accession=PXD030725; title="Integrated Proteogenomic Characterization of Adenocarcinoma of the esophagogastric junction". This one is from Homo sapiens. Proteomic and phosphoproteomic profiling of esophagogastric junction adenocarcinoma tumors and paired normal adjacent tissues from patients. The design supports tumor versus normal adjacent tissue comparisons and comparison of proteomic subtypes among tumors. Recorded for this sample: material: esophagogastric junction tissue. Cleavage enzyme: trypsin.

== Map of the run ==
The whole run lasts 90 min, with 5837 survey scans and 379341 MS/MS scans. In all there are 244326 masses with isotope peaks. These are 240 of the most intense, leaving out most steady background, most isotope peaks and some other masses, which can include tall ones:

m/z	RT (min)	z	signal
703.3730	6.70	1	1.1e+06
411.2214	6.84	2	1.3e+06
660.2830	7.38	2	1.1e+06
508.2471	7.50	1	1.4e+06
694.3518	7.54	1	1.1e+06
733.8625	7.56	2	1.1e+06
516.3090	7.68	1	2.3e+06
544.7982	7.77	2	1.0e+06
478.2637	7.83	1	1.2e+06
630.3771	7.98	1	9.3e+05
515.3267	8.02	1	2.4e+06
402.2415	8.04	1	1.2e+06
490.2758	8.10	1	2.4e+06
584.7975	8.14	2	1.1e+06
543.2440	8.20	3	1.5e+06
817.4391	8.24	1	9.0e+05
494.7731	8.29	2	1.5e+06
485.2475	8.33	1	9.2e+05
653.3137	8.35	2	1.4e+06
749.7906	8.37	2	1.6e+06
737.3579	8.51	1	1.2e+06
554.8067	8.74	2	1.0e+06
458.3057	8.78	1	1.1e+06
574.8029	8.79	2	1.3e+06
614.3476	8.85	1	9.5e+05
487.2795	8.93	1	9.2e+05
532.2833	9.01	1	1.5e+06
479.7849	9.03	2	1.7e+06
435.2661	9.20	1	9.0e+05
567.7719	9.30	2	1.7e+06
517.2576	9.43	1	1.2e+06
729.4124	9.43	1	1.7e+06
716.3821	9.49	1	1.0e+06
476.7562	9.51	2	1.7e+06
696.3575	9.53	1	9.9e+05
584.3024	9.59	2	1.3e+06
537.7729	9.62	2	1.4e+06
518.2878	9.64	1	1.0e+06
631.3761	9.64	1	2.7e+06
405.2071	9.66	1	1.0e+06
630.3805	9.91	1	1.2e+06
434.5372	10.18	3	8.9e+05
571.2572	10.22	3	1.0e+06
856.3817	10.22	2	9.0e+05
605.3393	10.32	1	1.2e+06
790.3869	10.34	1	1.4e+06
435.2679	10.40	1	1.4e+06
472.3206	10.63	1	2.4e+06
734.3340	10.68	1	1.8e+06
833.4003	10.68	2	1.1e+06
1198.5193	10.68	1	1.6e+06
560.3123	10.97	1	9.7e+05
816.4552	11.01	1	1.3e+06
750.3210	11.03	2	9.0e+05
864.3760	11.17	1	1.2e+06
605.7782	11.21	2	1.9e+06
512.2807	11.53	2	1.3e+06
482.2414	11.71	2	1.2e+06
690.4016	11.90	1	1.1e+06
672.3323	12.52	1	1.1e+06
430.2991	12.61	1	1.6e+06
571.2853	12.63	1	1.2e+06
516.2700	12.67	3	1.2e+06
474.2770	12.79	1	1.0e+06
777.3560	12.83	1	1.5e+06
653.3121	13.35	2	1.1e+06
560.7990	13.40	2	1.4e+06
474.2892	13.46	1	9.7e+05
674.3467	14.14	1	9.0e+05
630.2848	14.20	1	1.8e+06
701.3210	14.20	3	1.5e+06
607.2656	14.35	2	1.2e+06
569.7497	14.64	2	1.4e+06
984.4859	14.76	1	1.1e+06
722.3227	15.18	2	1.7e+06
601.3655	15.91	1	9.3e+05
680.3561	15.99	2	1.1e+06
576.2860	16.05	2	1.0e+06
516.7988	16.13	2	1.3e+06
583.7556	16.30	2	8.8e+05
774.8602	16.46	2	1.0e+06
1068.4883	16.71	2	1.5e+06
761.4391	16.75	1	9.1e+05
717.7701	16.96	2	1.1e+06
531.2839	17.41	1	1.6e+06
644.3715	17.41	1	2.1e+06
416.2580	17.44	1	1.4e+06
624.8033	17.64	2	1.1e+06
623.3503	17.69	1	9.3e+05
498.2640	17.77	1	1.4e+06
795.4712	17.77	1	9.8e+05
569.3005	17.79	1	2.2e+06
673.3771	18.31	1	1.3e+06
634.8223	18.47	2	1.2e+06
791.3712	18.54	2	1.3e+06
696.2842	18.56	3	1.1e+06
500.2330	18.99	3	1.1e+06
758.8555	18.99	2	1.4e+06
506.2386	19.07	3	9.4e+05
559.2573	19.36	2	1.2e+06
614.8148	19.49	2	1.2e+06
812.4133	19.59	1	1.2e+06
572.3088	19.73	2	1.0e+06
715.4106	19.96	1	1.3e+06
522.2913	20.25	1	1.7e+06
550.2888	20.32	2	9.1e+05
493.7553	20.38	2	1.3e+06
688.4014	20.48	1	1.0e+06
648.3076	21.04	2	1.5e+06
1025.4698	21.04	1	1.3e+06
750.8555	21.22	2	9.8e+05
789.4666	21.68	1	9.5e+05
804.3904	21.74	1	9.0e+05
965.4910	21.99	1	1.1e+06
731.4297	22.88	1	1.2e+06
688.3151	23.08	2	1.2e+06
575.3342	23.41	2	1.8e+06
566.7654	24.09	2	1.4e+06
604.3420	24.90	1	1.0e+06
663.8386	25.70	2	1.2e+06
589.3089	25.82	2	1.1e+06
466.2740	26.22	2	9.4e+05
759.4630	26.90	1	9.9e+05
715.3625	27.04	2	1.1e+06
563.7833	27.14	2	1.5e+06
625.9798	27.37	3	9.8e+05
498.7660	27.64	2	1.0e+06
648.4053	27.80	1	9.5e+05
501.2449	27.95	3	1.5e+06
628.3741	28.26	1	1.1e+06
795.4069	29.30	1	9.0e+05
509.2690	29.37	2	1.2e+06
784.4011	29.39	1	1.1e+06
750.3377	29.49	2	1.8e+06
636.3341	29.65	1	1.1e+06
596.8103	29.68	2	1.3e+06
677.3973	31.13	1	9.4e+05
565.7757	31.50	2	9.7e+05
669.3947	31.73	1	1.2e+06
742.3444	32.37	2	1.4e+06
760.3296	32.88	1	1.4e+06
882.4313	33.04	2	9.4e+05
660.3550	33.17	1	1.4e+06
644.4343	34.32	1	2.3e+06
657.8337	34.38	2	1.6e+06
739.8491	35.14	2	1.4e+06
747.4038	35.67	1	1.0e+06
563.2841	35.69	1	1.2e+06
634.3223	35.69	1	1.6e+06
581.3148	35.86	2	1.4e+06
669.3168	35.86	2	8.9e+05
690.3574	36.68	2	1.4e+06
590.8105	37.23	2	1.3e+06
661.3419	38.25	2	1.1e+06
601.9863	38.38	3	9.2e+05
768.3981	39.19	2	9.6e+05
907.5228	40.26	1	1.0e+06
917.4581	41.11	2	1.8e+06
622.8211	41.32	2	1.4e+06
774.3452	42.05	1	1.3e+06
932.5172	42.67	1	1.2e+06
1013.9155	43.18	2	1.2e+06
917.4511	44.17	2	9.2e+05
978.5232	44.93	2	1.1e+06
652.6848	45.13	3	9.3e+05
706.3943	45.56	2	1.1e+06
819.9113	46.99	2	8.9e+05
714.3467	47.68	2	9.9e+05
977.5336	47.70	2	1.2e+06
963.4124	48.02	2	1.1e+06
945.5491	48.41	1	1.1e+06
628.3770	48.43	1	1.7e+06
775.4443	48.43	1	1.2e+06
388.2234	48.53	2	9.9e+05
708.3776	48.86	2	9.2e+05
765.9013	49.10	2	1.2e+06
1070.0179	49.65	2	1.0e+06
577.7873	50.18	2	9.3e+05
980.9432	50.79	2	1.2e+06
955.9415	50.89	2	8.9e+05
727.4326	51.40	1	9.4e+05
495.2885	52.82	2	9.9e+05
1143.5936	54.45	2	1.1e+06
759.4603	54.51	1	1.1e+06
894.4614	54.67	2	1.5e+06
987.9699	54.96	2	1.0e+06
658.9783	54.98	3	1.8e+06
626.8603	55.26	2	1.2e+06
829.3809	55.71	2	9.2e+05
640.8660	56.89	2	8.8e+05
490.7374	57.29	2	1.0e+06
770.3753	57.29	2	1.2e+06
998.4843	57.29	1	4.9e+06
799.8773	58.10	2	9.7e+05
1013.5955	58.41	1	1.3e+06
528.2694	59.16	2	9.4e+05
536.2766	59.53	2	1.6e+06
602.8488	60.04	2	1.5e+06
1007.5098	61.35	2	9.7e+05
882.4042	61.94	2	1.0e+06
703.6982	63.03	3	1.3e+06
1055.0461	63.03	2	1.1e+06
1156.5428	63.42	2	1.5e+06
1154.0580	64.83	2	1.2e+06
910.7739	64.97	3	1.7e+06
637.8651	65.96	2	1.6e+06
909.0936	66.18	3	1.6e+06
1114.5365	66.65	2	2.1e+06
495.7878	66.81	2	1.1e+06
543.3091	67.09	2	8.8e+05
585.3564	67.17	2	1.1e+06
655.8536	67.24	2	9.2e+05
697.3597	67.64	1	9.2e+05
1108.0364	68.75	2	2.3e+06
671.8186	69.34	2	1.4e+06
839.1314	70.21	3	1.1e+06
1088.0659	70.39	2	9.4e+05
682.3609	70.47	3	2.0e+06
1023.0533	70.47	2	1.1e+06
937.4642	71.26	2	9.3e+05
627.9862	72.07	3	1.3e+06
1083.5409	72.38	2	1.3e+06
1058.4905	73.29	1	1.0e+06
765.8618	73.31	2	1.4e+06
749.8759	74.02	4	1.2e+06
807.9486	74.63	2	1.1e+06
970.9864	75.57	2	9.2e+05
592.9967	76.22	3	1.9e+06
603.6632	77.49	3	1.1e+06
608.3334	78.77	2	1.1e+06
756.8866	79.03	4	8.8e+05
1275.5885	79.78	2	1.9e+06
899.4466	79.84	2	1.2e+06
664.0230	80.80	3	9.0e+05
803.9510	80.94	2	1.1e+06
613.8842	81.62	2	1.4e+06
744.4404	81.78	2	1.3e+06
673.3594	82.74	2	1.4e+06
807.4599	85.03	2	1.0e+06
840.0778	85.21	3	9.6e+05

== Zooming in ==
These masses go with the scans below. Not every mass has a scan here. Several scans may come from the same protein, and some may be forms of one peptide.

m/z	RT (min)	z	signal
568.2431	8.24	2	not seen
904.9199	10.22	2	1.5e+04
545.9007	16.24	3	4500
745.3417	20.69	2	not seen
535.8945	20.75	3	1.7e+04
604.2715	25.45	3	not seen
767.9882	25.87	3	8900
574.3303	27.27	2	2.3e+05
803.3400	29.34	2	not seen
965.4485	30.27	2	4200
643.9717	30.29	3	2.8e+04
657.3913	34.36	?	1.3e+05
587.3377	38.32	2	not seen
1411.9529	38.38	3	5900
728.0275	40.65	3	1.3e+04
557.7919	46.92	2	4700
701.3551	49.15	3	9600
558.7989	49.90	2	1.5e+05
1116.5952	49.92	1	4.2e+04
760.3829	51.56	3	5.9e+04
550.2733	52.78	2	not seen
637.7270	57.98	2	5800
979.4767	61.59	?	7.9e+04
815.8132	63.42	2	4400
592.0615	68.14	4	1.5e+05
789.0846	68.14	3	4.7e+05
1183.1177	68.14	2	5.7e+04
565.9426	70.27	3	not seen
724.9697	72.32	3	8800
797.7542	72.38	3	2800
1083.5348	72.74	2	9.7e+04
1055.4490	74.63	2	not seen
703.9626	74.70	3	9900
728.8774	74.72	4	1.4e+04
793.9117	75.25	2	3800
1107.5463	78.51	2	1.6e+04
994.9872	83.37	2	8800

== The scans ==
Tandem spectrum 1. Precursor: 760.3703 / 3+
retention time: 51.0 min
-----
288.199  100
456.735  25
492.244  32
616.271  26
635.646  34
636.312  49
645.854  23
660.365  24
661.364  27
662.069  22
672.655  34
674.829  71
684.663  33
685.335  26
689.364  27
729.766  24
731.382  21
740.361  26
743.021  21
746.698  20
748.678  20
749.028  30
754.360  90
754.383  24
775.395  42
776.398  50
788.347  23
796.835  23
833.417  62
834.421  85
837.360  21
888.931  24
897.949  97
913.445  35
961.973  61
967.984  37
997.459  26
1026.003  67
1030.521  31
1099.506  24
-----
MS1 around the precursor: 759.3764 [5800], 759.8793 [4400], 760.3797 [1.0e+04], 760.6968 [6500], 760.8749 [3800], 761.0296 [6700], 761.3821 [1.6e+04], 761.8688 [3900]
Candidates, best first:
1. EVEQQGFLHLGEHDGSLDLR: very likely
Protein: Transmembrane channel-like protein 5 (TMC5, Q6UXY8)
Peak identities: y2 (288.20), y8++ (456.74), y6 (660.37), y12++ (674.83), y13++ (731.38), parent-H2O+++ (754.36), y7 (775.40), y15++ (833.42), y16-NH3++ (888.93), b8-H2O (913.45), y18++ (1026.00)

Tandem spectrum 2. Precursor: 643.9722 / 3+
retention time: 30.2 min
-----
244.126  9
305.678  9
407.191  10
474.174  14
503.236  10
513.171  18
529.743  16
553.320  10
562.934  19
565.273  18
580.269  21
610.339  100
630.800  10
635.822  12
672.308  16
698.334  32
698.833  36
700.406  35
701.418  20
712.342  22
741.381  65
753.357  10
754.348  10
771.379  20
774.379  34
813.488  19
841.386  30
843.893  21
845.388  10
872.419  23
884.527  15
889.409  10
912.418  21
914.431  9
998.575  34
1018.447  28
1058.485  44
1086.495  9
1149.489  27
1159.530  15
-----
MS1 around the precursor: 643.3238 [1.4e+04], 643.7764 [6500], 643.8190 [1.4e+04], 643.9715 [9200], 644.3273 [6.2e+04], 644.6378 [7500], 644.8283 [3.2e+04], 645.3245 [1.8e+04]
Candidates, best first:
1. SGVYQHVTGEMMGGHAIR: near certain
Protein: Cathepsin B (CTSB, P07858)
Peak identities: b3 (244.13), y6++ (305.68), b4 (407.19), b10++ (529.74), y5 (553.32), y15+++ (562.93), y11++ (580.27), y6 (610.34), b6 (672.31), y13++ (698.33), y13++ 13C (698.83), y7 (741.38), b7-H2O (753.36), b7-NH3 (754.35), b7 (771.38), y15++ (843.89), b8 (872.42), b9-NH3 (912.42), b10 (1058.49), y11 (1159.53)
Another precursor seems to contribute: HMEDPLEMER, charge 2, m/z 643.78; its peaks: b4 (513.17), y6 (774.38), y7 (889.41), y8 (1018.45), y9 (1149.49)

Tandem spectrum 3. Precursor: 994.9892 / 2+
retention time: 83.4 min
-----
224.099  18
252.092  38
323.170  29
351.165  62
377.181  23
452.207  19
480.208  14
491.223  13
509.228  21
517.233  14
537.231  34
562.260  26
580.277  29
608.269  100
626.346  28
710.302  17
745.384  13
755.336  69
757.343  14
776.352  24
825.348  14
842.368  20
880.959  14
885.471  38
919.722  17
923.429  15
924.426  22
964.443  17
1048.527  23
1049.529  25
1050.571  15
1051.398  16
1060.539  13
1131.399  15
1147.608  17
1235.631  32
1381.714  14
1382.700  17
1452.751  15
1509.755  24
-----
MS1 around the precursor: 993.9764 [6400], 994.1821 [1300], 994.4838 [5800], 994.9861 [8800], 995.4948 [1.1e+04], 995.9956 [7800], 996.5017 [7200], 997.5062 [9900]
Candidates, best first:
1. N(-17.03)GPVEGAFSVYSDFLLYK: toss-up
Protein: Cathepsin B (CTSB, P07858), if the peptide is right
Peak identities: a3 (224.10), a4 (323.17), b4 (351.17), b5 (480.21), b6 (537.23), a7 (580.28), b7 (608.27), b8 (755.34), b9-NH3 (825.35), b9 (842.37), y7 (885.47), b10-H2O (923.43), b10-NH3 (924.43), y8 (1048.53), y8 13C (1049.53), y9 (1147.61), y11 (1381.71), y12 (1452.75), y13 (1509.76)

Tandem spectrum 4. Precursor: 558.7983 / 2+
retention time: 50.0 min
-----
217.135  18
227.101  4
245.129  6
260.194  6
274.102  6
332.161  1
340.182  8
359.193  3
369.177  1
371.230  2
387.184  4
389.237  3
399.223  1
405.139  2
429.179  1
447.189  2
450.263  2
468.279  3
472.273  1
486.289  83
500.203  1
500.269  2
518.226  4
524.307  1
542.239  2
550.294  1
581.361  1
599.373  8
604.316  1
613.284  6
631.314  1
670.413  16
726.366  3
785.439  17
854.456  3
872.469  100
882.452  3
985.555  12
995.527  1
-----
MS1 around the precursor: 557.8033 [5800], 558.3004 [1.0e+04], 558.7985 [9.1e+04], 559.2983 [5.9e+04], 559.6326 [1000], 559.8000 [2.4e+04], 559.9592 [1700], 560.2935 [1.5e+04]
Candidates, best first:
1. MISDAIPELK: near certain
Protein: Malate dehydrogenase, mitochondrial (MDH2, P40926)
Peak identities: a2 (217.14), int. PE (227.10), b2 (245.13), y2 (260.19), int. SDA (274.10), b3 (332.16), int. IPE (340.18), y3-H2O (371.23), int. ISDA (387.18), y3 (389.24), b4-H2O (429.18), b4 (447.19), y4-H2O (468.28), y4 (486.29), b5 (518.23), parent-NH3++ (550.29), y5-H2O (581.36), y5 (599.37), b6 (631.31), y6 (670.41), y7 (785.44), y8-H2O (854.46), y8 (872.47), y9 (985.56)

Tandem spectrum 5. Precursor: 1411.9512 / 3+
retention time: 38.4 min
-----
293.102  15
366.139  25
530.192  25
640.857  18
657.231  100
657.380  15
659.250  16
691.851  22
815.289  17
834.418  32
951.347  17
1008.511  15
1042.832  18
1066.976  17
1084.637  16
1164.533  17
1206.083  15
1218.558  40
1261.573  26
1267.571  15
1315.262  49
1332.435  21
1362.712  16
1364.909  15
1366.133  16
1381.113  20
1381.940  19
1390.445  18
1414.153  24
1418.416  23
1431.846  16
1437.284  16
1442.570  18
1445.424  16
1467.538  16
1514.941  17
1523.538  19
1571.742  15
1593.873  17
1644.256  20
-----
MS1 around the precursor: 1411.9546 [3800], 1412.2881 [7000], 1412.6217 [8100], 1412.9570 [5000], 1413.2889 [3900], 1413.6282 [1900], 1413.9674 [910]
Candidates, best first: unidentified

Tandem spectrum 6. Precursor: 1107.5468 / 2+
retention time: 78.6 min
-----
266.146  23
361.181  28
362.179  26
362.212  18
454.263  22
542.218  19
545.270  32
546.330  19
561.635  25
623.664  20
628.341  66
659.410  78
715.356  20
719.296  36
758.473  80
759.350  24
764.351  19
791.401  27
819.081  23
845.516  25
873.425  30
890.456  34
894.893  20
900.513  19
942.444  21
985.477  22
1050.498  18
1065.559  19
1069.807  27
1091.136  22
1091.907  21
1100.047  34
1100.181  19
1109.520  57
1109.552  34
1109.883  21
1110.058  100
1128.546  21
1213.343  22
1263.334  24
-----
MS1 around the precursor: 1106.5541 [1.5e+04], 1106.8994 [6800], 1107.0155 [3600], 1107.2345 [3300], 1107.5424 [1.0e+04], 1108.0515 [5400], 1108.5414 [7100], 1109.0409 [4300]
Candidates, best first:
1. VYAIVLVSAYTSDLGDENER: very likely
Protein: Serine hydrolase RBBP9 (RBBP9, O75884)
Peak identities: b5 (546.33), b6 (659.41), y6 (719.30), b7 (758.47), b8 (845.52)

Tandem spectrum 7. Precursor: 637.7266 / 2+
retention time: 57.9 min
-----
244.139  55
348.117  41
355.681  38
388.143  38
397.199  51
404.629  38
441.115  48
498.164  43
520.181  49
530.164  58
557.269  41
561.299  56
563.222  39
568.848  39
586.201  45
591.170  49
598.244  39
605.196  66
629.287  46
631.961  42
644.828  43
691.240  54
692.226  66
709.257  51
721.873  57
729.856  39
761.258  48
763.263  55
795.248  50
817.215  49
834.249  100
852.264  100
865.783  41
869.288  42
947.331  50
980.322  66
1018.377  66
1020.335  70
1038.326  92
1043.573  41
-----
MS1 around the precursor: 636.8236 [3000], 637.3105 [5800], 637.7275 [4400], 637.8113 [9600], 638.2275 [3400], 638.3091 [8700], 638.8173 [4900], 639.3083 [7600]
Candidates, best first:
1. DQGSC(+57.02)GSC(+57.02)WAF: near certain
Protein: Cathepsin B (CTSB, P07858)
Peak identities: b4 (388.14), b5-H2O (530.16), b6 (605.20), b7 (692.23), b8-H2O (834.25), b8 (852.26), y7-H2O (869.29), b9-H2O (1020.34), b9 (1038.33)

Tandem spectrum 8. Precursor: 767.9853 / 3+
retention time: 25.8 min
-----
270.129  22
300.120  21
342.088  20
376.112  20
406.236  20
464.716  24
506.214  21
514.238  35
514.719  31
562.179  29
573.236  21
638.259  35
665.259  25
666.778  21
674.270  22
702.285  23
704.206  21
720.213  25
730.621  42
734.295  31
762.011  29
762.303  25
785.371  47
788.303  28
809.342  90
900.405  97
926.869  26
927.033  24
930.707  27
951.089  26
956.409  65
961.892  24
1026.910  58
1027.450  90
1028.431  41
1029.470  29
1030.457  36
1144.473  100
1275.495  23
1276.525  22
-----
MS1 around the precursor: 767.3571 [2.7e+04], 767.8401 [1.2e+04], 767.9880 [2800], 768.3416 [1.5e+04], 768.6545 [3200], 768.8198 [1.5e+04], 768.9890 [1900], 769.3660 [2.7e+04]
Candidates, best first:
1. LHEAGGEDFAMDEDGDESIHK: very likely
Protein: RNA-binding protein 8A (RBM8A, Q9Y5S9)
Peak identities: y9-H2O++ (506.21), b10++ (514.24), y11++ (638.26), y12-NH3++ (665.26), parent-NH3+++ (762.30), y7 (785.37), b8 (809.34), y8 (900.41), b9 (956.41), y18++ (961.89), b10 (1027.45), y10 (1144.47), y11 (1275.50)

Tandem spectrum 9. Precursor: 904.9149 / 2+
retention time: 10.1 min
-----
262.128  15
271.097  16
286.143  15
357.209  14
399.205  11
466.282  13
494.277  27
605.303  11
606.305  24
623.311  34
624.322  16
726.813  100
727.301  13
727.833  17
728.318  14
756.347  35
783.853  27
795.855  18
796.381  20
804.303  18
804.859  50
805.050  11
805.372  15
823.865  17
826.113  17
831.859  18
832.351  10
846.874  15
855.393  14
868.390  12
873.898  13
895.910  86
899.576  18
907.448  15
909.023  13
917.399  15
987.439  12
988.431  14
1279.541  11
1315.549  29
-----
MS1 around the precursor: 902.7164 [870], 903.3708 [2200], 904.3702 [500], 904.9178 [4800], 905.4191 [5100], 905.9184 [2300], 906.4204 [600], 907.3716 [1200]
Candidates, best first:
1. VTGVHEEATEEDIHDK: near certain
Protein: RNA-binding protein 8A (RBM8A, Q9Y5S9)
Peak identities: b4 (357.21), y3 (399.21), b5 (494.28), b6-H2O (605.30), b6 (623.31), y12++ (726.81), y6 (756.35), y14-H2O++ (795.86), y14++ (804.86), b8-H2O (805.37), b15++ (831.86), y15-NH3++ (846.87), y15++ (855.39), parent-H2O++ (895.91), b12-H2O (1279.54), y11 (1315.55)

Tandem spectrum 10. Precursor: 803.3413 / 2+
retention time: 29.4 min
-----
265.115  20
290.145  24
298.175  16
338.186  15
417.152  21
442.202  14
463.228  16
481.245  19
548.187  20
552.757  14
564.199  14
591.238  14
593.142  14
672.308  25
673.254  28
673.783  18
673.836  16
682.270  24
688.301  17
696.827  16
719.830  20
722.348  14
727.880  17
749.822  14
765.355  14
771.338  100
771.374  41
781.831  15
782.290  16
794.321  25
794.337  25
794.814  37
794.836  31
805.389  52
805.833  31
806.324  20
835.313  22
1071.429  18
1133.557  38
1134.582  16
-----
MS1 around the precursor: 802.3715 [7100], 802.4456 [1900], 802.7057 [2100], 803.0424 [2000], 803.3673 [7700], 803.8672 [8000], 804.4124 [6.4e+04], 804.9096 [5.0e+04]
Candidates, best first:
1. SGVYQHVTGEMM(+15.99)GGH: toss-up
2. SGVYQHVTGEM(+15.99)MGGH: long shot
Too few site-determining ions to place the modification firmly.
Protein: Cathepsin B (CTSB, P07858), if the peptide is right
Peak identities (top candidate): y4 (417.15), y5 (548.19), y11-H2O++ (591.24), b6 (672.31), y12-NH3++ (673.25), parent-CH4SO++ (771.34), b7 (771.37), parent-H2O++ (794.34), parent-NH3++ (794.84), y8 (835.31), y10 (1071.43)

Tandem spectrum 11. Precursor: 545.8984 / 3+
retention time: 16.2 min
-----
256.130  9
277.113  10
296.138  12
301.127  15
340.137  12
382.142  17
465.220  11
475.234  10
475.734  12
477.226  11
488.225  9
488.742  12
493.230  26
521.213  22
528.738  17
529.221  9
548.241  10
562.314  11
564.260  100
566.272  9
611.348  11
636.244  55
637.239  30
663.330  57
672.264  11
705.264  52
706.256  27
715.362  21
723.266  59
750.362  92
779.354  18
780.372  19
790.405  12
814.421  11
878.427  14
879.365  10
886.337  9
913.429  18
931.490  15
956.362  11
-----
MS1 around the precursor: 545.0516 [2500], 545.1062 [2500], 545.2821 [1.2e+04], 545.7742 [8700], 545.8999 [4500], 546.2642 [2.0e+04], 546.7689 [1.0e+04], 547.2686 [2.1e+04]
Candidates, best first:
1. HYGYN(+0.98)SYSVSNSEK: near certain
Protein: Cathepsin B (CTSB, P07858)
Peak identities: b2 (301.13), b3-H2O (340.14), y4 (477.23), b4 (521.21), y5 (564.26), b5 (636.24), y6 (663.33), b12-NH3++ (672.26), b6-H2O (705.26), b6-NH3 (706.26), b6 (723.27), y7 (750.36), b7 (886.34), y8 (913.43)

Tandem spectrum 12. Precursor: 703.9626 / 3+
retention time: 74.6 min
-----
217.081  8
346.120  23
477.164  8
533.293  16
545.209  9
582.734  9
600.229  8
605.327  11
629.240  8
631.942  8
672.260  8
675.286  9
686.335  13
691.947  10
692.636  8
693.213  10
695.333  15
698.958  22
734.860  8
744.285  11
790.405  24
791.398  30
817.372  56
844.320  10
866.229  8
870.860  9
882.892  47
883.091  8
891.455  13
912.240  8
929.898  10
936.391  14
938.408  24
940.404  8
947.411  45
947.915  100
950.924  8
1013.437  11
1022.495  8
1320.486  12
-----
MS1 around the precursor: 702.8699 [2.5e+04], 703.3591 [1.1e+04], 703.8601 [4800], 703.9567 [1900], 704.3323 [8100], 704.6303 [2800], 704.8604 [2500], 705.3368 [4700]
Candidates, best first:
1. SEEMDMDHIMTWATDVAK: very likely
Protein: Mitogen-activated protein kinase kinase kinase 20 (MAP3K20, Q9NYL2)
Peak identities: b2 (217.08), b3 (346.12), b4 (477.16), y5 (533.29), y16+++ (631.94), y7 (790.41), y14++ (817.37), y15++ (882.89), y8 (891.46), y16-H2O++ (938.41), y16++ (947.41), y16++ 13C (947.92), y9 (1022.50), b11 (1320.49)

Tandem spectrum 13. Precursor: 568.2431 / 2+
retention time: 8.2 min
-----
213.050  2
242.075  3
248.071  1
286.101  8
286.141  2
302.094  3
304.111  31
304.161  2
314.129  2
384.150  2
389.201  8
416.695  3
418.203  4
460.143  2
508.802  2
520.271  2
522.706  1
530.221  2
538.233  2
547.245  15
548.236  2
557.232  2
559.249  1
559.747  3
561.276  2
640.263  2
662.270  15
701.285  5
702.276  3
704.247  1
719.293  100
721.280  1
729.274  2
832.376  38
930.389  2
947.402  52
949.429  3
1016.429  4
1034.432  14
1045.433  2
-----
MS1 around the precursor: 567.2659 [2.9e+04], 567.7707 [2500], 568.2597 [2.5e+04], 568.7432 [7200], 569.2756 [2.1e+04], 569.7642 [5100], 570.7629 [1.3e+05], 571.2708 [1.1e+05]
Candidates, best first:
1. TSDLGDENER: near certain
Protein: Serine hydrolase RBBP9 (RBBP9, O75884)
Peak identities: b3-H2O (286.10), int. GDE (302.09), b3 (304.11), y2 (304.16), y7++ (416.70), y3 (418.20), y4-NH3 (530.22), y4 (547.25), y5 (662.27), y6-H2O (701.29), y6 (719.29), y7 (832.38), y8 (947.40), y9-H2O (1016.43), y9 (1034.43)

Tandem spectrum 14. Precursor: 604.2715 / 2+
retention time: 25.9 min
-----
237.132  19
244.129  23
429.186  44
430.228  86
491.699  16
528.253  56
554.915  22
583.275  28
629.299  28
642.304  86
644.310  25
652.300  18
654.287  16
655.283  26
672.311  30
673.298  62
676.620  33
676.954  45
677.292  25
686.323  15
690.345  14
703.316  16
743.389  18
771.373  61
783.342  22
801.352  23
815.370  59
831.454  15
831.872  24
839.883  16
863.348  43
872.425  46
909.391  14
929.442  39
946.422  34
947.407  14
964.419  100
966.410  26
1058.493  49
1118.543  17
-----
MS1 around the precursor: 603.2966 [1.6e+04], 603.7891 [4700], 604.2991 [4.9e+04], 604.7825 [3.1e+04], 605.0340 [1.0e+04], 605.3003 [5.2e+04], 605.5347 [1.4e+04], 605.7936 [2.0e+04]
Against scan 2, this peptide measures about 722.37 Da lighter. Shared peaks include that scan's b3, b6, b7, b8 and b10.
Candidates, best first:
1. SGVYQHVTGEM: near certain
Protein: Cathepsin B (CTSB, P07858)
Peak identities: b3 (244.13), int. YQH (429.19), int. VYQH (528.25), a6 (644.31), b6-H2O (654.29), b6-NH3 (655.28), b6 (672.31), y6 (673.30), b7 (771.37), y7-H2O (783.34), y7 (801.35), b8 (872.43), b9 (929.44), y8-H2O (946.42), y8-NH3 (947.41), y8 (964.42), b10 (1058.49)

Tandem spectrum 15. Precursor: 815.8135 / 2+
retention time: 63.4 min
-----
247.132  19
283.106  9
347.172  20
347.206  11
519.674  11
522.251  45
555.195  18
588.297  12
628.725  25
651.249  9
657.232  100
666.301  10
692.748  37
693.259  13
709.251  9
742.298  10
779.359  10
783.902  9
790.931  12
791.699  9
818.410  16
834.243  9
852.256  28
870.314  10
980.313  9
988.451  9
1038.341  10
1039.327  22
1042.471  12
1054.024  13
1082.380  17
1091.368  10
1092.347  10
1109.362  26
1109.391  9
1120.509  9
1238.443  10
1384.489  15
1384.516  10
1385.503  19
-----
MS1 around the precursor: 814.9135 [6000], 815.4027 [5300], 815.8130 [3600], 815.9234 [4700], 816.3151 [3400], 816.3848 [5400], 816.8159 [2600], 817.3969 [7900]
Candidates, best first:
1. DQGSC(+57.02)GSC(+57.02)WAFGAVE: very likely
Protein: Cathepsin B (CTSB, P07858)
Peak identities: y2 (247.13), b3-H2O (283.11), int. AFGA (347.17), y5 (522.25), y7 (779.36), b8-H2O (834.24), b8 (852.26), b9 (1038.34), b10-H2O (1091.37), b10-NH3 (1092.35), b10 (1109.39), b11-H2O (1238.44), b13 (1384.52)

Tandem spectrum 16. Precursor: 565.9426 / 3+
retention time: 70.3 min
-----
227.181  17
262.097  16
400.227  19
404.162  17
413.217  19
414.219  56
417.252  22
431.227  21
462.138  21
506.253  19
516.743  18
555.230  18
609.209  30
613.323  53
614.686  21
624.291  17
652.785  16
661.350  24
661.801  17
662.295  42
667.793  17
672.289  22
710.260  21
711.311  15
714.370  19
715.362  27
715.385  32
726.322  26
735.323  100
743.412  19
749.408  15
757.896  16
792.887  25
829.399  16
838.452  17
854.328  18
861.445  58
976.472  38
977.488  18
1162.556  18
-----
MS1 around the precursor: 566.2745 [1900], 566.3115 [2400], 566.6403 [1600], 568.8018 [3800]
Candidates, best first:
1. LIFC(+57.02)WDFTVTHEK: near certain
Protein: Transmembrane channel-like protein 5 (TMC5, Q6UXY8)
Peak identities: y3 (413.22), y7++ (431.23), int. FC(+57.02)WD (609.21), y5 (613.32), y10-H2O++ (652.79), y10++ (661.80), y6 (714.37), y11-H2O++ (726.32), y11++ (735.32), y7 (861.45), y8 (976.47), y9 (1162.56)

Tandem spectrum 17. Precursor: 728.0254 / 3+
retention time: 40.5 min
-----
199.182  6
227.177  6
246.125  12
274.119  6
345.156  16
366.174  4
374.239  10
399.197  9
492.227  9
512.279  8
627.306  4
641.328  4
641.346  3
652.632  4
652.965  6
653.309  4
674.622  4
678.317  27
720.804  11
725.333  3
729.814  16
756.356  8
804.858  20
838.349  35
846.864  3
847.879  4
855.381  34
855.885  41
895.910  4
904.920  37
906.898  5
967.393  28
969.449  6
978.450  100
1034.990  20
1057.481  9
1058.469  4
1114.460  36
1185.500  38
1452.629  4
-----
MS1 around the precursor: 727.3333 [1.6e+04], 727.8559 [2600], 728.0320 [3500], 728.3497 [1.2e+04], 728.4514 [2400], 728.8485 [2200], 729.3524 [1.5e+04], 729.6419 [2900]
Against scan 9, this peptide measures about 373.24 Da heavier. Recurring here: that scan's y3, y6, y14++ and y15++.
Candidates, best first:
1. ILFVTGVHEEATEEDIHDK: near certain
Protein: RNA-binding protein 8A (RBM8A, Q9Y5S9)
Peak identities: a2 (199.18), b2 (227.18), int. VHE (366.17), b3 (374.24), y3 (399.20), y4 (512.28), y5 (627.31), y17+++ (652.63), y17+++ 13C (652.97), y6 (756.36), y14++ (804.86), y15-NH3++ (846.86), y15++ (855.38), y15++ 13C (855.89), y16-H2O++ (895.91), y16++ (904.92), y17-H2O++ (969.45), y17++ (978.45), y18++ (1034.99), y9 (1057.48), y12 (1452.63)

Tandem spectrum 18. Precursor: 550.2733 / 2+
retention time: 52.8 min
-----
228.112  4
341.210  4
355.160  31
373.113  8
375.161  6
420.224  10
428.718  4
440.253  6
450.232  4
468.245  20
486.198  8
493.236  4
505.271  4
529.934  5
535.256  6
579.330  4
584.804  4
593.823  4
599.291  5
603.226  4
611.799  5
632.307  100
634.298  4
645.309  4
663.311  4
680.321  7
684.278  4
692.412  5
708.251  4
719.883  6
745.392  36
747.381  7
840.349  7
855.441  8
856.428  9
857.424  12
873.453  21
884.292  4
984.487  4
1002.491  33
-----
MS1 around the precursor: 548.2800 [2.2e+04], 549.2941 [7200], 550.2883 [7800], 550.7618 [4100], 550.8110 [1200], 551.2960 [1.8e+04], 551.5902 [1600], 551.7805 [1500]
Candidates, best first:
1. PEQLPDC(+57.02)LK: near certain
Protein: Malate dehydrogenase, mitochondrial (MDH2, P40926)
Peak identities: b3 (355.16), y3 (420.22), y7-NH3++ (428.72), a4 (440.25), b4-H2O (450.23), b4 (468.25), int. LPDC(+57.02) (486.20), y8-NH3++ (493.24), y4 (535.26), y5 (632.31), b6-NH3 (663.31), b6 (680.32), y6 (745.39), b7 (840.35), y7-H2O (855.44), y7-NH3 (856.43), y7 (873.45), y8-H2O (984.49), y8 (1002.49)

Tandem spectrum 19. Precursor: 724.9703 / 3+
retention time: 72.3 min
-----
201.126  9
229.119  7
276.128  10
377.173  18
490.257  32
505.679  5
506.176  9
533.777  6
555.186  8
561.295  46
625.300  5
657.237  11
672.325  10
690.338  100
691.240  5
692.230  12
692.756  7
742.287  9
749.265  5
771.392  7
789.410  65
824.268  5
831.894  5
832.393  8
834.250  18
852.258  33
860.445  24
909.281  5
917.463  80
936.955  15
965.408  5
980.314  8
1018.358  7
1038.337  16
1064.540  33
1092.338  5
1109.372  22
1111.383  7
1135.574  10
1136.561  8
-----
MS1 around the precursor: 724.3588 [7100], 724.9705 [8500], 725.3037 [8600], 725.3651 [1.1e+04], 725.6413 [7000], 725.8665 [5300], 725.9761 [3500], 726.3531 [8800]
Relative to scan 15, this peptide measures about 542.28 Da heavier. Recurring here: scan 15's b8, b9 and b10. Shifted by that mass: that scan's y2 to 789.41 (y7 here), y5 to 1064.54 (y10 here).
Candidates, best first:
1. DQGSC(+57.02)GSC(+57.02)WAFGAVEAISDR: near certain
Protein: Cathepsin B (CTSB, P07858)
Peak identities: int. VE (229.12), y3 (377.17), y4 (490.26), y5 (561.30), y6-H2O (672.33), y6 (690.34), b7 (692.23), y7-H2O (771.39), y7 (789.41), a8 (824.27), b8-H2O (834.25), b8 (852.26), y8 (860.45), y9 (917.46), y18++ (965.41), b9 (1038.34), y10 (1064.54), b10-NH3 (1092.34), b10 (1109.37), y11 (1135.57)

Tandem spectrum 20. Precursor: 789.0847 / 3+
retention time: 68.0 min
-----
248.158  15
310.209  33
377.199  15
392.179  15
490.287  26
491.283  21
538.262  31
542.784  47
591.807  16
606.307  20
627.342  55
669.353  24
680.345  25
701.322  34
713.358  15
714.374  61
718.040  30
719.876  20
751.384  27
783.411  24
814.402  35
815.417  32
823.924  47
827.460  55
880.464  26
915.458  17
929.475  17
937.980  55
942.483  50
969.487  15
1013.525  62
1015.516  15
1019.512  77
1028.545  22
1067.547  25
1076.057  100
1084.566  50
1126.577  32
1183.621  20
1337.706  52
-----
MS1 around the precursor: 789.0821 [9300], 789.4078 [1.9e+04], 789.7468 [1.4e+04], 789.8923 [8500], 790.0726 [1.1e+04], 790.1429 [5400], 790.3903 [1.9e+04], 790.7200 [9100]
Candidates, best first:
1. LTLYDIAHTPGVAADLSHIETK: near certain
Protein: Malate dehydrogenase, mitochondrial (MDH2, P40926)
Peak identities: y2 (248.16), b3-H2O (310.21), y3 (377.20), int. LYD (392.18), y4 (490.29), b4 (491.28), y10++ (542.78), b11++ (591.81), b5 (606.31), y5 (627.34), y13++ (669.35), y6 (714.37), y14++ (719.88), y21+++ (751.38), parent-NH3+++ (783.41), y16-NH3++ (815.42), y16++ (823.92), y7 (827.46), y17++ (880.46), b18-H2O++ (929.48), y18++ (937.98), y8 (942.48), y9 (1013.53), y19++ (1019.51), b9 (1028.55), y10-NH3 (1067.55), y20++ (1076.06), y10 (1084.57), y21++ (1126.58), y11 (1183.62), y13 (1337.71)

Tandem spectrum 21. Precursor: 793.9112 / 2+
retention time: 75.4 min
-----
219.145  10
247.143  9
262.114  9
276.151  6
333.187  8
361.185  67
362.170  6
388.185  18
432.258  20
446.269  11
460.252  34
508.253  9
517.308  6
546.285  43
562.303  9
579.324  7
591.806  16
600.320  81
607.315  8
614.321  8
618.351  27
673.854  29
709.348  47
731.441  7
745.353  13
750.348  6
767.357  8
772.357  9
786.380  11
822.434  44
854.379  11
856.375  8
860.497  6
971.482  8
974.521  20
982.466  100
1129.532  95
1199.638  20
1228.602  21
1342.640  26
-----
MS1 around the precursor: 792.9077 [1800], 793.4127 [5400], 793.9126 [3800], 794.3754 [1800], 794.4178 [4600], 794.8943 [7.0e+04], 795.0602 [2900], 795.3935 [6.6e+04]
Candidates, best first:
1. (+26.02)-VDFPQDQLTALTGR: very likely
Protein: Malate dehydrogenase, mitochondrial (MDH2, P40926)
Peak identities: y3 (333.19), b3 (388.19), y4 (446.27), y5 (517.31), y11-NH3++ (591.81), y11++ (600.32), y6 (618.35), y12++ (673.85), y7 (731.44), b7 (856.38), y9 (974.52), y11 (1199.64)

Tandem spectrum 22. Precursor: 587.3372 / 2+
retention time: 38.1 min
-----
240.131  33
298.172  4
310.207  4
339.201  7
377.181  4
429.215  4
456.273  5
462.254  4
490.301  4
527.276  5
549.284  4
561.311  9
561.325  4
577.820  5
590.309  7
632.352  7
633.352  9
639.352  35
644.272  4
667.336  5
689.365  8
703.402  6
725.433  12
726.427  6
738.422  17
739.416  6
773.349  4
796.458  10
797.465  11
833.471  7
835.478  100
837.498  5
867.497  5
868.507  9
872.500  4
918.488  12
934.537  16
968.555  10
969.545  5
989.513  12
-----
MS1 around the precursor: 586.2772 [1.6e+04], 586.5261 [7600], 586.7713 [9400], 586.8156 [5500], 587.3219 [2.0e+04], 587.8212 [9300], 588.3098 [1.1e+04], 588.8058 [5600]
Candidates, best first:
1. (+26.02)-VNVPVIGGHAGK: long shot
Protein: Malate dehydrogenase, mitochondrial (MDH2, P40926), if the peptide is right
Peak identities: b2 (240.13), b3 (339.20), int. PVIGGH (561.31), y7 (639.35), y8 (738.42), y9 (835.48), y10 (934.54)

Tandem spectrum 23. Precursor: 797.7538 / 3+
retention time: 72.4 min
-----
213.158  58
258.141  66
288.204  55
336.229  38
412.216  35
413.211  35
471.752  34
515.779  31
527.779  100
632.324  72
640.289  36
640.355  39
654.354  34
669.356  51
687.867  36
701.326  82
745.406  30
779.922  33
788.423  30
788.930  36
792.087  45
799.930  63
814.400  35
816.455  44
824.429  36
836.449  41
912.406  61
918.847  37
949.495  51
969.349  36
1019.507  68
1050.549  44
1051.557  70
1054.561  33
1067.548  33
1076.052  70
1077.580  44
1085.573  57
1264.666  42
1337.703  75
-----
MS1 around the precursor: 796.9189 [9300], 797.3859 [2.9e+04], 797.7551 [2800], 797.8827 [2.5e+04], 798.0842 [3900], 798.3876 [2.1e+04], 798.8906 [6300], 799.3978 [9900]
Candidates, best first:
1. (+26.02)-LTLYDIAHTPGVAADLSHIETK: long shot
Protein: Malate dehydrogenase, mitochondrial (MDH2, P40926), if the peptide is right
Peak identities: a2 (213.16), b3-H2O (336.23), y8++ (471.75), b9++ (527.78), b5 (632.32), b12++ (654.35), y13++ (669.36), b6 (745.41), y15++ (788.42), y15++ 13C (788.93), parent-NH3+++ (792.09), b7 (816.46), y19++ (1019.51), b9 (1054.56), y10-NH3 (1067.55), y20++ (1076.05), y13 (1337.70)

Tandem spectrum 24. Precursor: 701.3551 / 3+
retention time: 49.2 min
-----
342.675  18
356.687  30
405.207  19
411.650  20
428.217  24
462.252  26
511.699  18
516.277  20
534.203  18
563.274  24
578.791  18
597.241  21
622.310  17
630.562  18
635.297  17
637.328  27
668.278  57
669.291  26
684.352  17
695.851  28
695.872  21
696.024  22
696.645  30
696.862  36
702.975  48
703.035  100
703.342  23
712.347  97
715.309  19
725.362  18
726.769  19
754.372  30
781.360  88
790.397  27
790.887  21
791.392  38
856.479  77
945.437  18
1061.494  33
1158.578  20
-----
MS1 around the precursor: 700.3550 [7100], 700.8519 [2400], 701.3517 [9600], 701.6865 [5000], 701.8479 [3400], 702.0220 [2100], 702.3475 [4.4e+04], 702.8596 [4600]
Candidates, best first:
1. SRPSFHPLSDELVNYVNK: very likely
Protein: Cathepsin B (CTSB, P07858)
Peak identities: b7++ (405.21), b4 (428.22), y5 (637.33), a6 (684.35), y12++ (695.87), b6 (712.35), b14++ (790.40), b7-H2O (791.39)
Another precursor seems to contribute: HIDC(+57.02)AAIYGNEPEIGEALK, charge 3, m/z 700.67; its peaks: b5 (597.24), b6 (668.28), b7 (781.36), y8 (856.48)

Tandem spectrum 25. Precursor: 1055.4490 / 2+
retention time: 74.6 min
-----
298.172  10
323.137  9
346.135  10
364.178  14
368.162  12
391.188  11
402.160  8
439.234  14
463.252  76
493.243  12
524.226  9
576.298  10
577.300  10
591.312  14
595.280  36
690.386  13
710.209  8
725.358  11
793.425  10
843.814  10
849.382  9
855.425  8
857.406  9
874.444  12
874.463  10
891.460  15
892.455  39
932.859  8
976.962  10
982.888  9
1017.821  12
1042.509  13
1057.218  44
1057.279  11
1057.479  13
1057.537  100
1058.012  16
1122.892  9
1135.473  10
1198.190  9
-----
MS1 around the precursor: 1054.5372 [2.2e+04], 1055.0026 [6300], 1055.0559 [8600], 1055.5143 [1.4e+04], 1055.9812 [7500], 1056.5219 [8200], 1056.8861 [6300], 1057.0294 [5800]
Candidates, best first:
1. SEEMDMDHIMTWATDVAK: toss-up
Protein: Mitogen-activated protein kinase kinase kinase 20 (MAP3K20, Q9NYL2), if the peptide is right
Peak identities: y8-NH3 (874.44), y8 (891.46)

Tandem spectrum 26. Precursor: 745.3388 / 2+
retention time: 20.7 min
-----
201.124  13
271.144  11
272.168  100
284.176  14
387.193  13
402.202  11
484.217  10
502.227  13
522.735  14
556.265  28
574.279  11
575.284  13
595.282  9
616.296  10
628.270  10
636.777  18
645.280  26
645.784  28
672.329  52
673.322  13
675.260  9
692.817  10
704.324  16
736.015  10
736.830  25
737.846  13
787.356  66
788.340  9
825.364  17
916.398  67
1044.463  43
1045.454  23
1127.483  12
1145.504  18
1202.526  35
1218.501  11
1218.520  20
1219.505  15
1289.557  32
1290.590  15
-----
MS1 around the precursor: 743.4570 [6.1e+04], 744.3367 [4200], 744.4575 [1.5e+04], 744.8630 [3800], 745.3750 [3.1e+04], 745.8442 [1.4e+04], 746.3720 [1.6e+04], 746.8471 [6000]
Candidates, best first:
1. SLSGTQEDGLDDPR: near certain
Protein: Alpha-2-macroglobulin receptor-associated protein (LRPAP1, P30533)
Peak identities: b2 (201.12), y2 (272.17), y3 (387.19), y4-H2O (484.22), y4 (502.23), y9++ (522.74), b6-H2O (556.27), b6 (574.28), y12-NH3++ (636.78), y12++ (645.28), y12++ 13C (645.78), y6 (672.33), y13-H2O++ (692.82), parent-NH3++ (736.83), y7 (787.36), y8 (916.40), y9 (1044.46), y10-H2O (1127.48), y10 (1145.50), y11 (1202.53), b12 (1218.52), y12 (1289.56)

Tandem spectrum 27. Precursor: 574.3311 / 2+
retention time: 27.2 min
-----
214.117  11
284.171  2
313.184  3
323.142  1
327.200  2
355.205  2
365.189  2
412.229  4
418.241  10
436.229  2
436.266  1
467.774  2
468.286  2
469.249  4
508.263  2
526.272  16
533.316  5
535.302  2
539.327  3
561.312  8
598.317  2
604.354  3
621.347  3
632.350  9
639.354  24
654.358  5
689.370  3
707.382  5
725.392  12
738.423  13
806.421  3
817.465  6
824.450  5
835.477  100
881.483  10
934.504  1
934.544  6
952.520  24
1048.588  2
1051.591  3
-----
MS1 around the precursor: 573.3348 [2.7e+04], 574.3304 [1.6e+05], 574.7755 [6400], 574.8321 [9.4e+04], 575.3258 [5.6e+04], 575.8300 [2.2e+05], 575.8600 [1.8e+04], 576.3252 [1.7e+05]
Candidates, best first:
1. VNVPVIGGHAGK: near certain
Protein: Malate dehydrogenase, mitochondrial (MDH2, P40926)
Peak identities: b2 (214.12), b3 (313.18), int. GGHA (323.14), int. VIGG (327.20), int. IGGH (365.19), y4 (412.23), y9++ (418.24), y10++ (467.77), y5 (469.25), y6 (526.27), int. PVIGGH (561.31), y7 (639.35), y8 (738.42), y9 (835.48), y10 (934.54), y11 (1048.59)

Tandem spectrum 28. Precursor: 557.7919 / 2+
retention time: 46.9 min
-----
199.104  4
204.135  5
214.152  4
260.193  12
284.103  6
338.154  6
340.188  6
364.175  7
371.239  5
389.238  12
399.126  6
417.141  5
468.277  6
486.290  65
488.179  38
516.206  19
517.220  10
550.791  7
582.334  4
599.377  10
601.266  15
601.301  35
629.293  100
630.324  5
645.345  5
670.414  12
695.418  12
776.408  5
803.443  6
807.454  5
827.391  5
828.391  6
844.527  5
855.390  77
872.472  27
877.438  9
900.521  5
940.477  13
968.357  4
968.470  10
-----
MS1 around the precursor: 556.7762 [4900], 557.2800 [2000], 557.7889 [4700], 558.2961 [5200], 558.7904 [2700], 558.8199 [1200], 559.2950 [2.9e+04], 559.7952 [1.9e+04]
Candidates, best first:
1. M(+15.99)ISD(-18.01)AIPELK: long shot
2. M(+15.99)IS(-18.01)DAIPELK: long shot
Too few site-determining ions to place the modification firmly.
Protein: Malate dehydrogenase, mitochondrial (MDH2, P40926), if the peptide is right
Peak identities (top candidate): y2 (260.19), y3 (389.24), y4-H2O (468.28), y4 (486.29), b5 (516.21), y5 (599.38), a6 (601.30), b6 (629.29), y6 (670.41), a8 (827.39), b8 (855.39), a9 (940.48), b9 (968.47)

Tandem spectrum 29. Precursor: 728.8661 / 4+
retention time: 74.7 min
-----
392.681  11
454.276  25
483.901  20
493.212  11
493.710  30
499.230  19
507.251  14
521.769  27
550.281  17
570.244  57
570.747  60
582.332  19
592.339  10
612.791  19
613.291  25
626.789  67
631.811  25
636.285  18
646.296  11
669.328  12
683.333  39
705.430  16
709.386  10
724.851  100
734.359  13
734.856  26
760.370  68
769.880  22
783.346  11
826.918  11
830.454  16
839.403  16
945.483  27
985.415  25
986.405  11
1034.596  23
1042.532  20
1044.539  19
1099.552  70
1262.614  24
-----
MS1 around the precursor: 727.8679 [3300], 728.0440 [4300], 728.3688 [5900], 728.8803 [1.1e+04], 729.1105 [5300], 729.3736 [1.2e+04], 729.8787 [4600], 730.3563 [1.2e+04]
Candidates, best first:
1. HVFDHFSDPGLLTALYGPDFTQHLGK: near certain
Protein: Tumor necrosis factor alpha-induced protein 8-like protein 2 (TNFAIP8L2, Q6P589)
Peak identities: y4 (454.28), b8++ (493.21), b4 (499.23), y9++ (521.77), y10++ (550.28), b10++ (570.24), b10++ 13C (570.75), y5 (582.33), b11++ (626.79), y11++ (631.81), b5 (636.29), b12++ (683.33), b13-H2O++ (724.85), b14-H2O++ (760.37), y7 (830.45), y8 (945.48), b8 (985.42), y9 (1042.53), y10 (1099.55), y11 (1262.61)

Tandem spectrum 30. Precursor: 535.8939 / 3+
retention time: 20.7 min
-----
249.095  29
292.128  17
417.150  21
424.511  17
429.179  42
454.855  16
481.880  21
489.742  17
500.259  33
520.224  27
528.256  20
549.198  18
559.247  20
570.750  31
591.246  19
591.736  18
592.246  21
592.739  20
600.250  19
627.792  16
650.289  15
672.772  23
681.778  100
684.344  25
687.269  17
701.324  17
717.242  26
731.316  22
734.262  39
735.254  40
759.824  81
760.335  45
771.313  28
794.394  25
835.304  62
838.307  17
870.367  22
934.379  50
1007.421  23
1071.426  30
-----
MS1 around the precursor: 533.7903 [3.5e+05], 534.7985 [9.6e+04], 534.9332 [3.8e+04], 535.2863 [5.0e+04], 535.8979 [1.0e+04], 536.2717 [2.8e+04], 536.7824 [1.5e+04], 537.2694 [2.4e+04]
Relative to scan 2, the neutral mass is about 324.23 Da lighter. Shifted by that mass, divided by the ion's charge: that scan's y7 to 417.15 (y4 here), y11 to 835.30 (y8 here), y15++ to 681.78 (y12++ here), y15+++ to 454.86 (y12+++ here).
Candidates, best first:
1. SGVYQHVTGEMM(+15.99)GGH: very likely
2. SGVYQHVTGEM(+15.99)MGGH: long shot
Too few site-determining ions to place the modification firmly.
Protein: Cathepsin B (CTSB, P07858)
Peak identities (top candidate): int. YQ (292.13), y4 (417.15), y12+++ (454.86), int. VYQH (528.26), y11-H2O++ (591.25), y11-NH3++ (591.74), y11++ (600.25), y12-H2O++ (672.77), y12++ (681.78), y13++ (731.32), y7 (734.26), y14++ (759.82), y8 (835.30), y9 (934.38), y10 (1071.43)

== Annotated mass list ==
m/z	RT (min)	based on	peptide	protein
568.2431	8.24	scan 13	TSDLGDENER	RBBP9
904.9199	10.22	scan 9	VTGVHEEATEEDIHDK	RBM8A
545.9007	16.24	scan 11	HYGYN(+0.98)SYSVSNSEK	CTSB
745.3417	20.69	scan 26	SLSGTQEDGLDDPR	LRPAP1
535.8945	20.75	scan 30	SGVYQHVTGEMM(+15.99)GGH (site uncertain)	CTSB
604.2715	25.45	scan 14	SGVYQHVTGEM	CTSB
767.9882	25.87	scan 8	LHEAGGEDFAMDEDGDESIHK	RBM8A
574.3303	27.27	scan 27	VNVPVIGGHAGK	MDH2
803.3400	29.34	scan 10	SGVYQHVTGEMM(+15.99)GGH (only a guess)	CTSB, if the peptide is right
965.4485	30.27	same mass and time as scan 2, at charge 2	SGVYQHVTGEMMGGHAIR	CTSB
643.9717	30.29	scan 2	SGVYQHVTGEMMGGHAIR	CTSB
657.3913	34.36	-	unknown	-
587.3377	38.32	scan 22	(+26.02)-VNVPVIGGHAGK (only a guess)	MDH2, if the peptide is right
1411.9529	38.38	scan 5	unknown	-
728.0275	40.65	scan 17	ILFVTGVHEEATEEDIHDK	RBM8A
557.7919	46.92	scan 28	M(+15.99)ISD(-18.01)AIPELK (only a guess)	MDH2, if the peptide is right
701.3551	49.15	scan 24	SRPSFHPLSDELVNYVNK	CTSB
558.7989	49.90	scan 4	MISDAIPELK	MDH2
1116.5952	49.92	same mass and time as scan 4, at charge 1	MISDAIPELK	MDH2
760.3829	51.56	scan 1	EVEQQGFLHLGEHDGSLDLR	TMC5
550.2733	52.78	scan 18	PEQLPDC(+57.02)LK	MDH2
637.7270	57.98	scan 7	DQGSC(+57.02)GSC(+57.02)WAF	CTSB
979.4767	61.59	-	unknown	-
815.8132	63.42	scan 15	DQGSC(+57.02)GSC(+57.02)WAFGAVE	CTSB
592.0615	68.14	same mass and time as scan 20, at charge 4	LTLYDIAHTPGVAADLSHIETK	MDH2
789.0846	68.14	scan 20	LTLYDIAHTPGVAADLSHIETK	MDH2
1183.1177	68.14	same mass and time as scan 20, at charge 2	LTLYDIAHTPGVAADLSHIETK	MDH2
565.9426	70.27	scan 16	LIFC(+57.02)WDFTVTHEK	TMC5
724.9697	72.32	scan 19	DQGSC(+57.02)GSC(+57.02)WAFGAVEAISDR	CTSB
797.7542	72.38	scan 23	(+26.02)-LTLYDIAHTPGVAADLSHIETK (only a guess)	MDH2, if the peptide is right
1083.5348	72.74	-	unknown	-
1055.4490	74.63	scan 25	SEEMDMDHIMTWATDVAK (uncertain)	MAP3K20, if the peptide is right
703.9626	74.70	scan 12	SEEMDMDHIMTWATDVAK	MAP3K20
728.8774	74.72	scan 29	HVFDHFSDPGLLTALYGPDFTQHLGK	TNFAIP8L2
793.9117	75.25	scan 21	(+26.02)-VDFPQDQLTALTGR	MDH2
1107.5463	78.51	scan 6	VYAIVLVSAYTSDLGDENER	RBBP9
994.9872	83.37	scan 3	N(-17.03)GPVEGAFSVYSDFLLYK (only a guess)	CTSB, if the peptide is right

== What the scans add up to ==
- Scans 1 and 16: 2 peptides of Transmembrane channel-like protein 5 (TMC5, Q6UXY8). These scans cover residues 568-580 and 975-994 of its 1006 residues.
- Scans 2, 7, 11, 14, 15, 19, 24 and 30: 8 peptides of Cathepsin B (CTSB, P07858). These scans cover residues 19-36, 101-120, 224-237 and 264-281 of its 339 residues. Scans 3 and 10 may belong here too.
- Scans 4, 18, 20, 21 and 27: 5 peptides of Malate dehydrogenase, mitochondrial (MDH2, P40926). These scans cover residues 53-74, 83-91, 192-203, 216-229 and 315-324 of its 338 residues. Scans 22, 23 and 28 may belong here too.
- Scans 6 and 13: 2 peptides of Serine hydrolase RBBP9 (RBBP9, O75884). These scans cover residues 90-109 of its 186 residues.
- Scans 8, 9 and 17: 3 peptides of RNA-binding protein 8A (RBM8A, Q9Y5S9). These scans cover residues 7-27 and 74-92 of its 174 residues.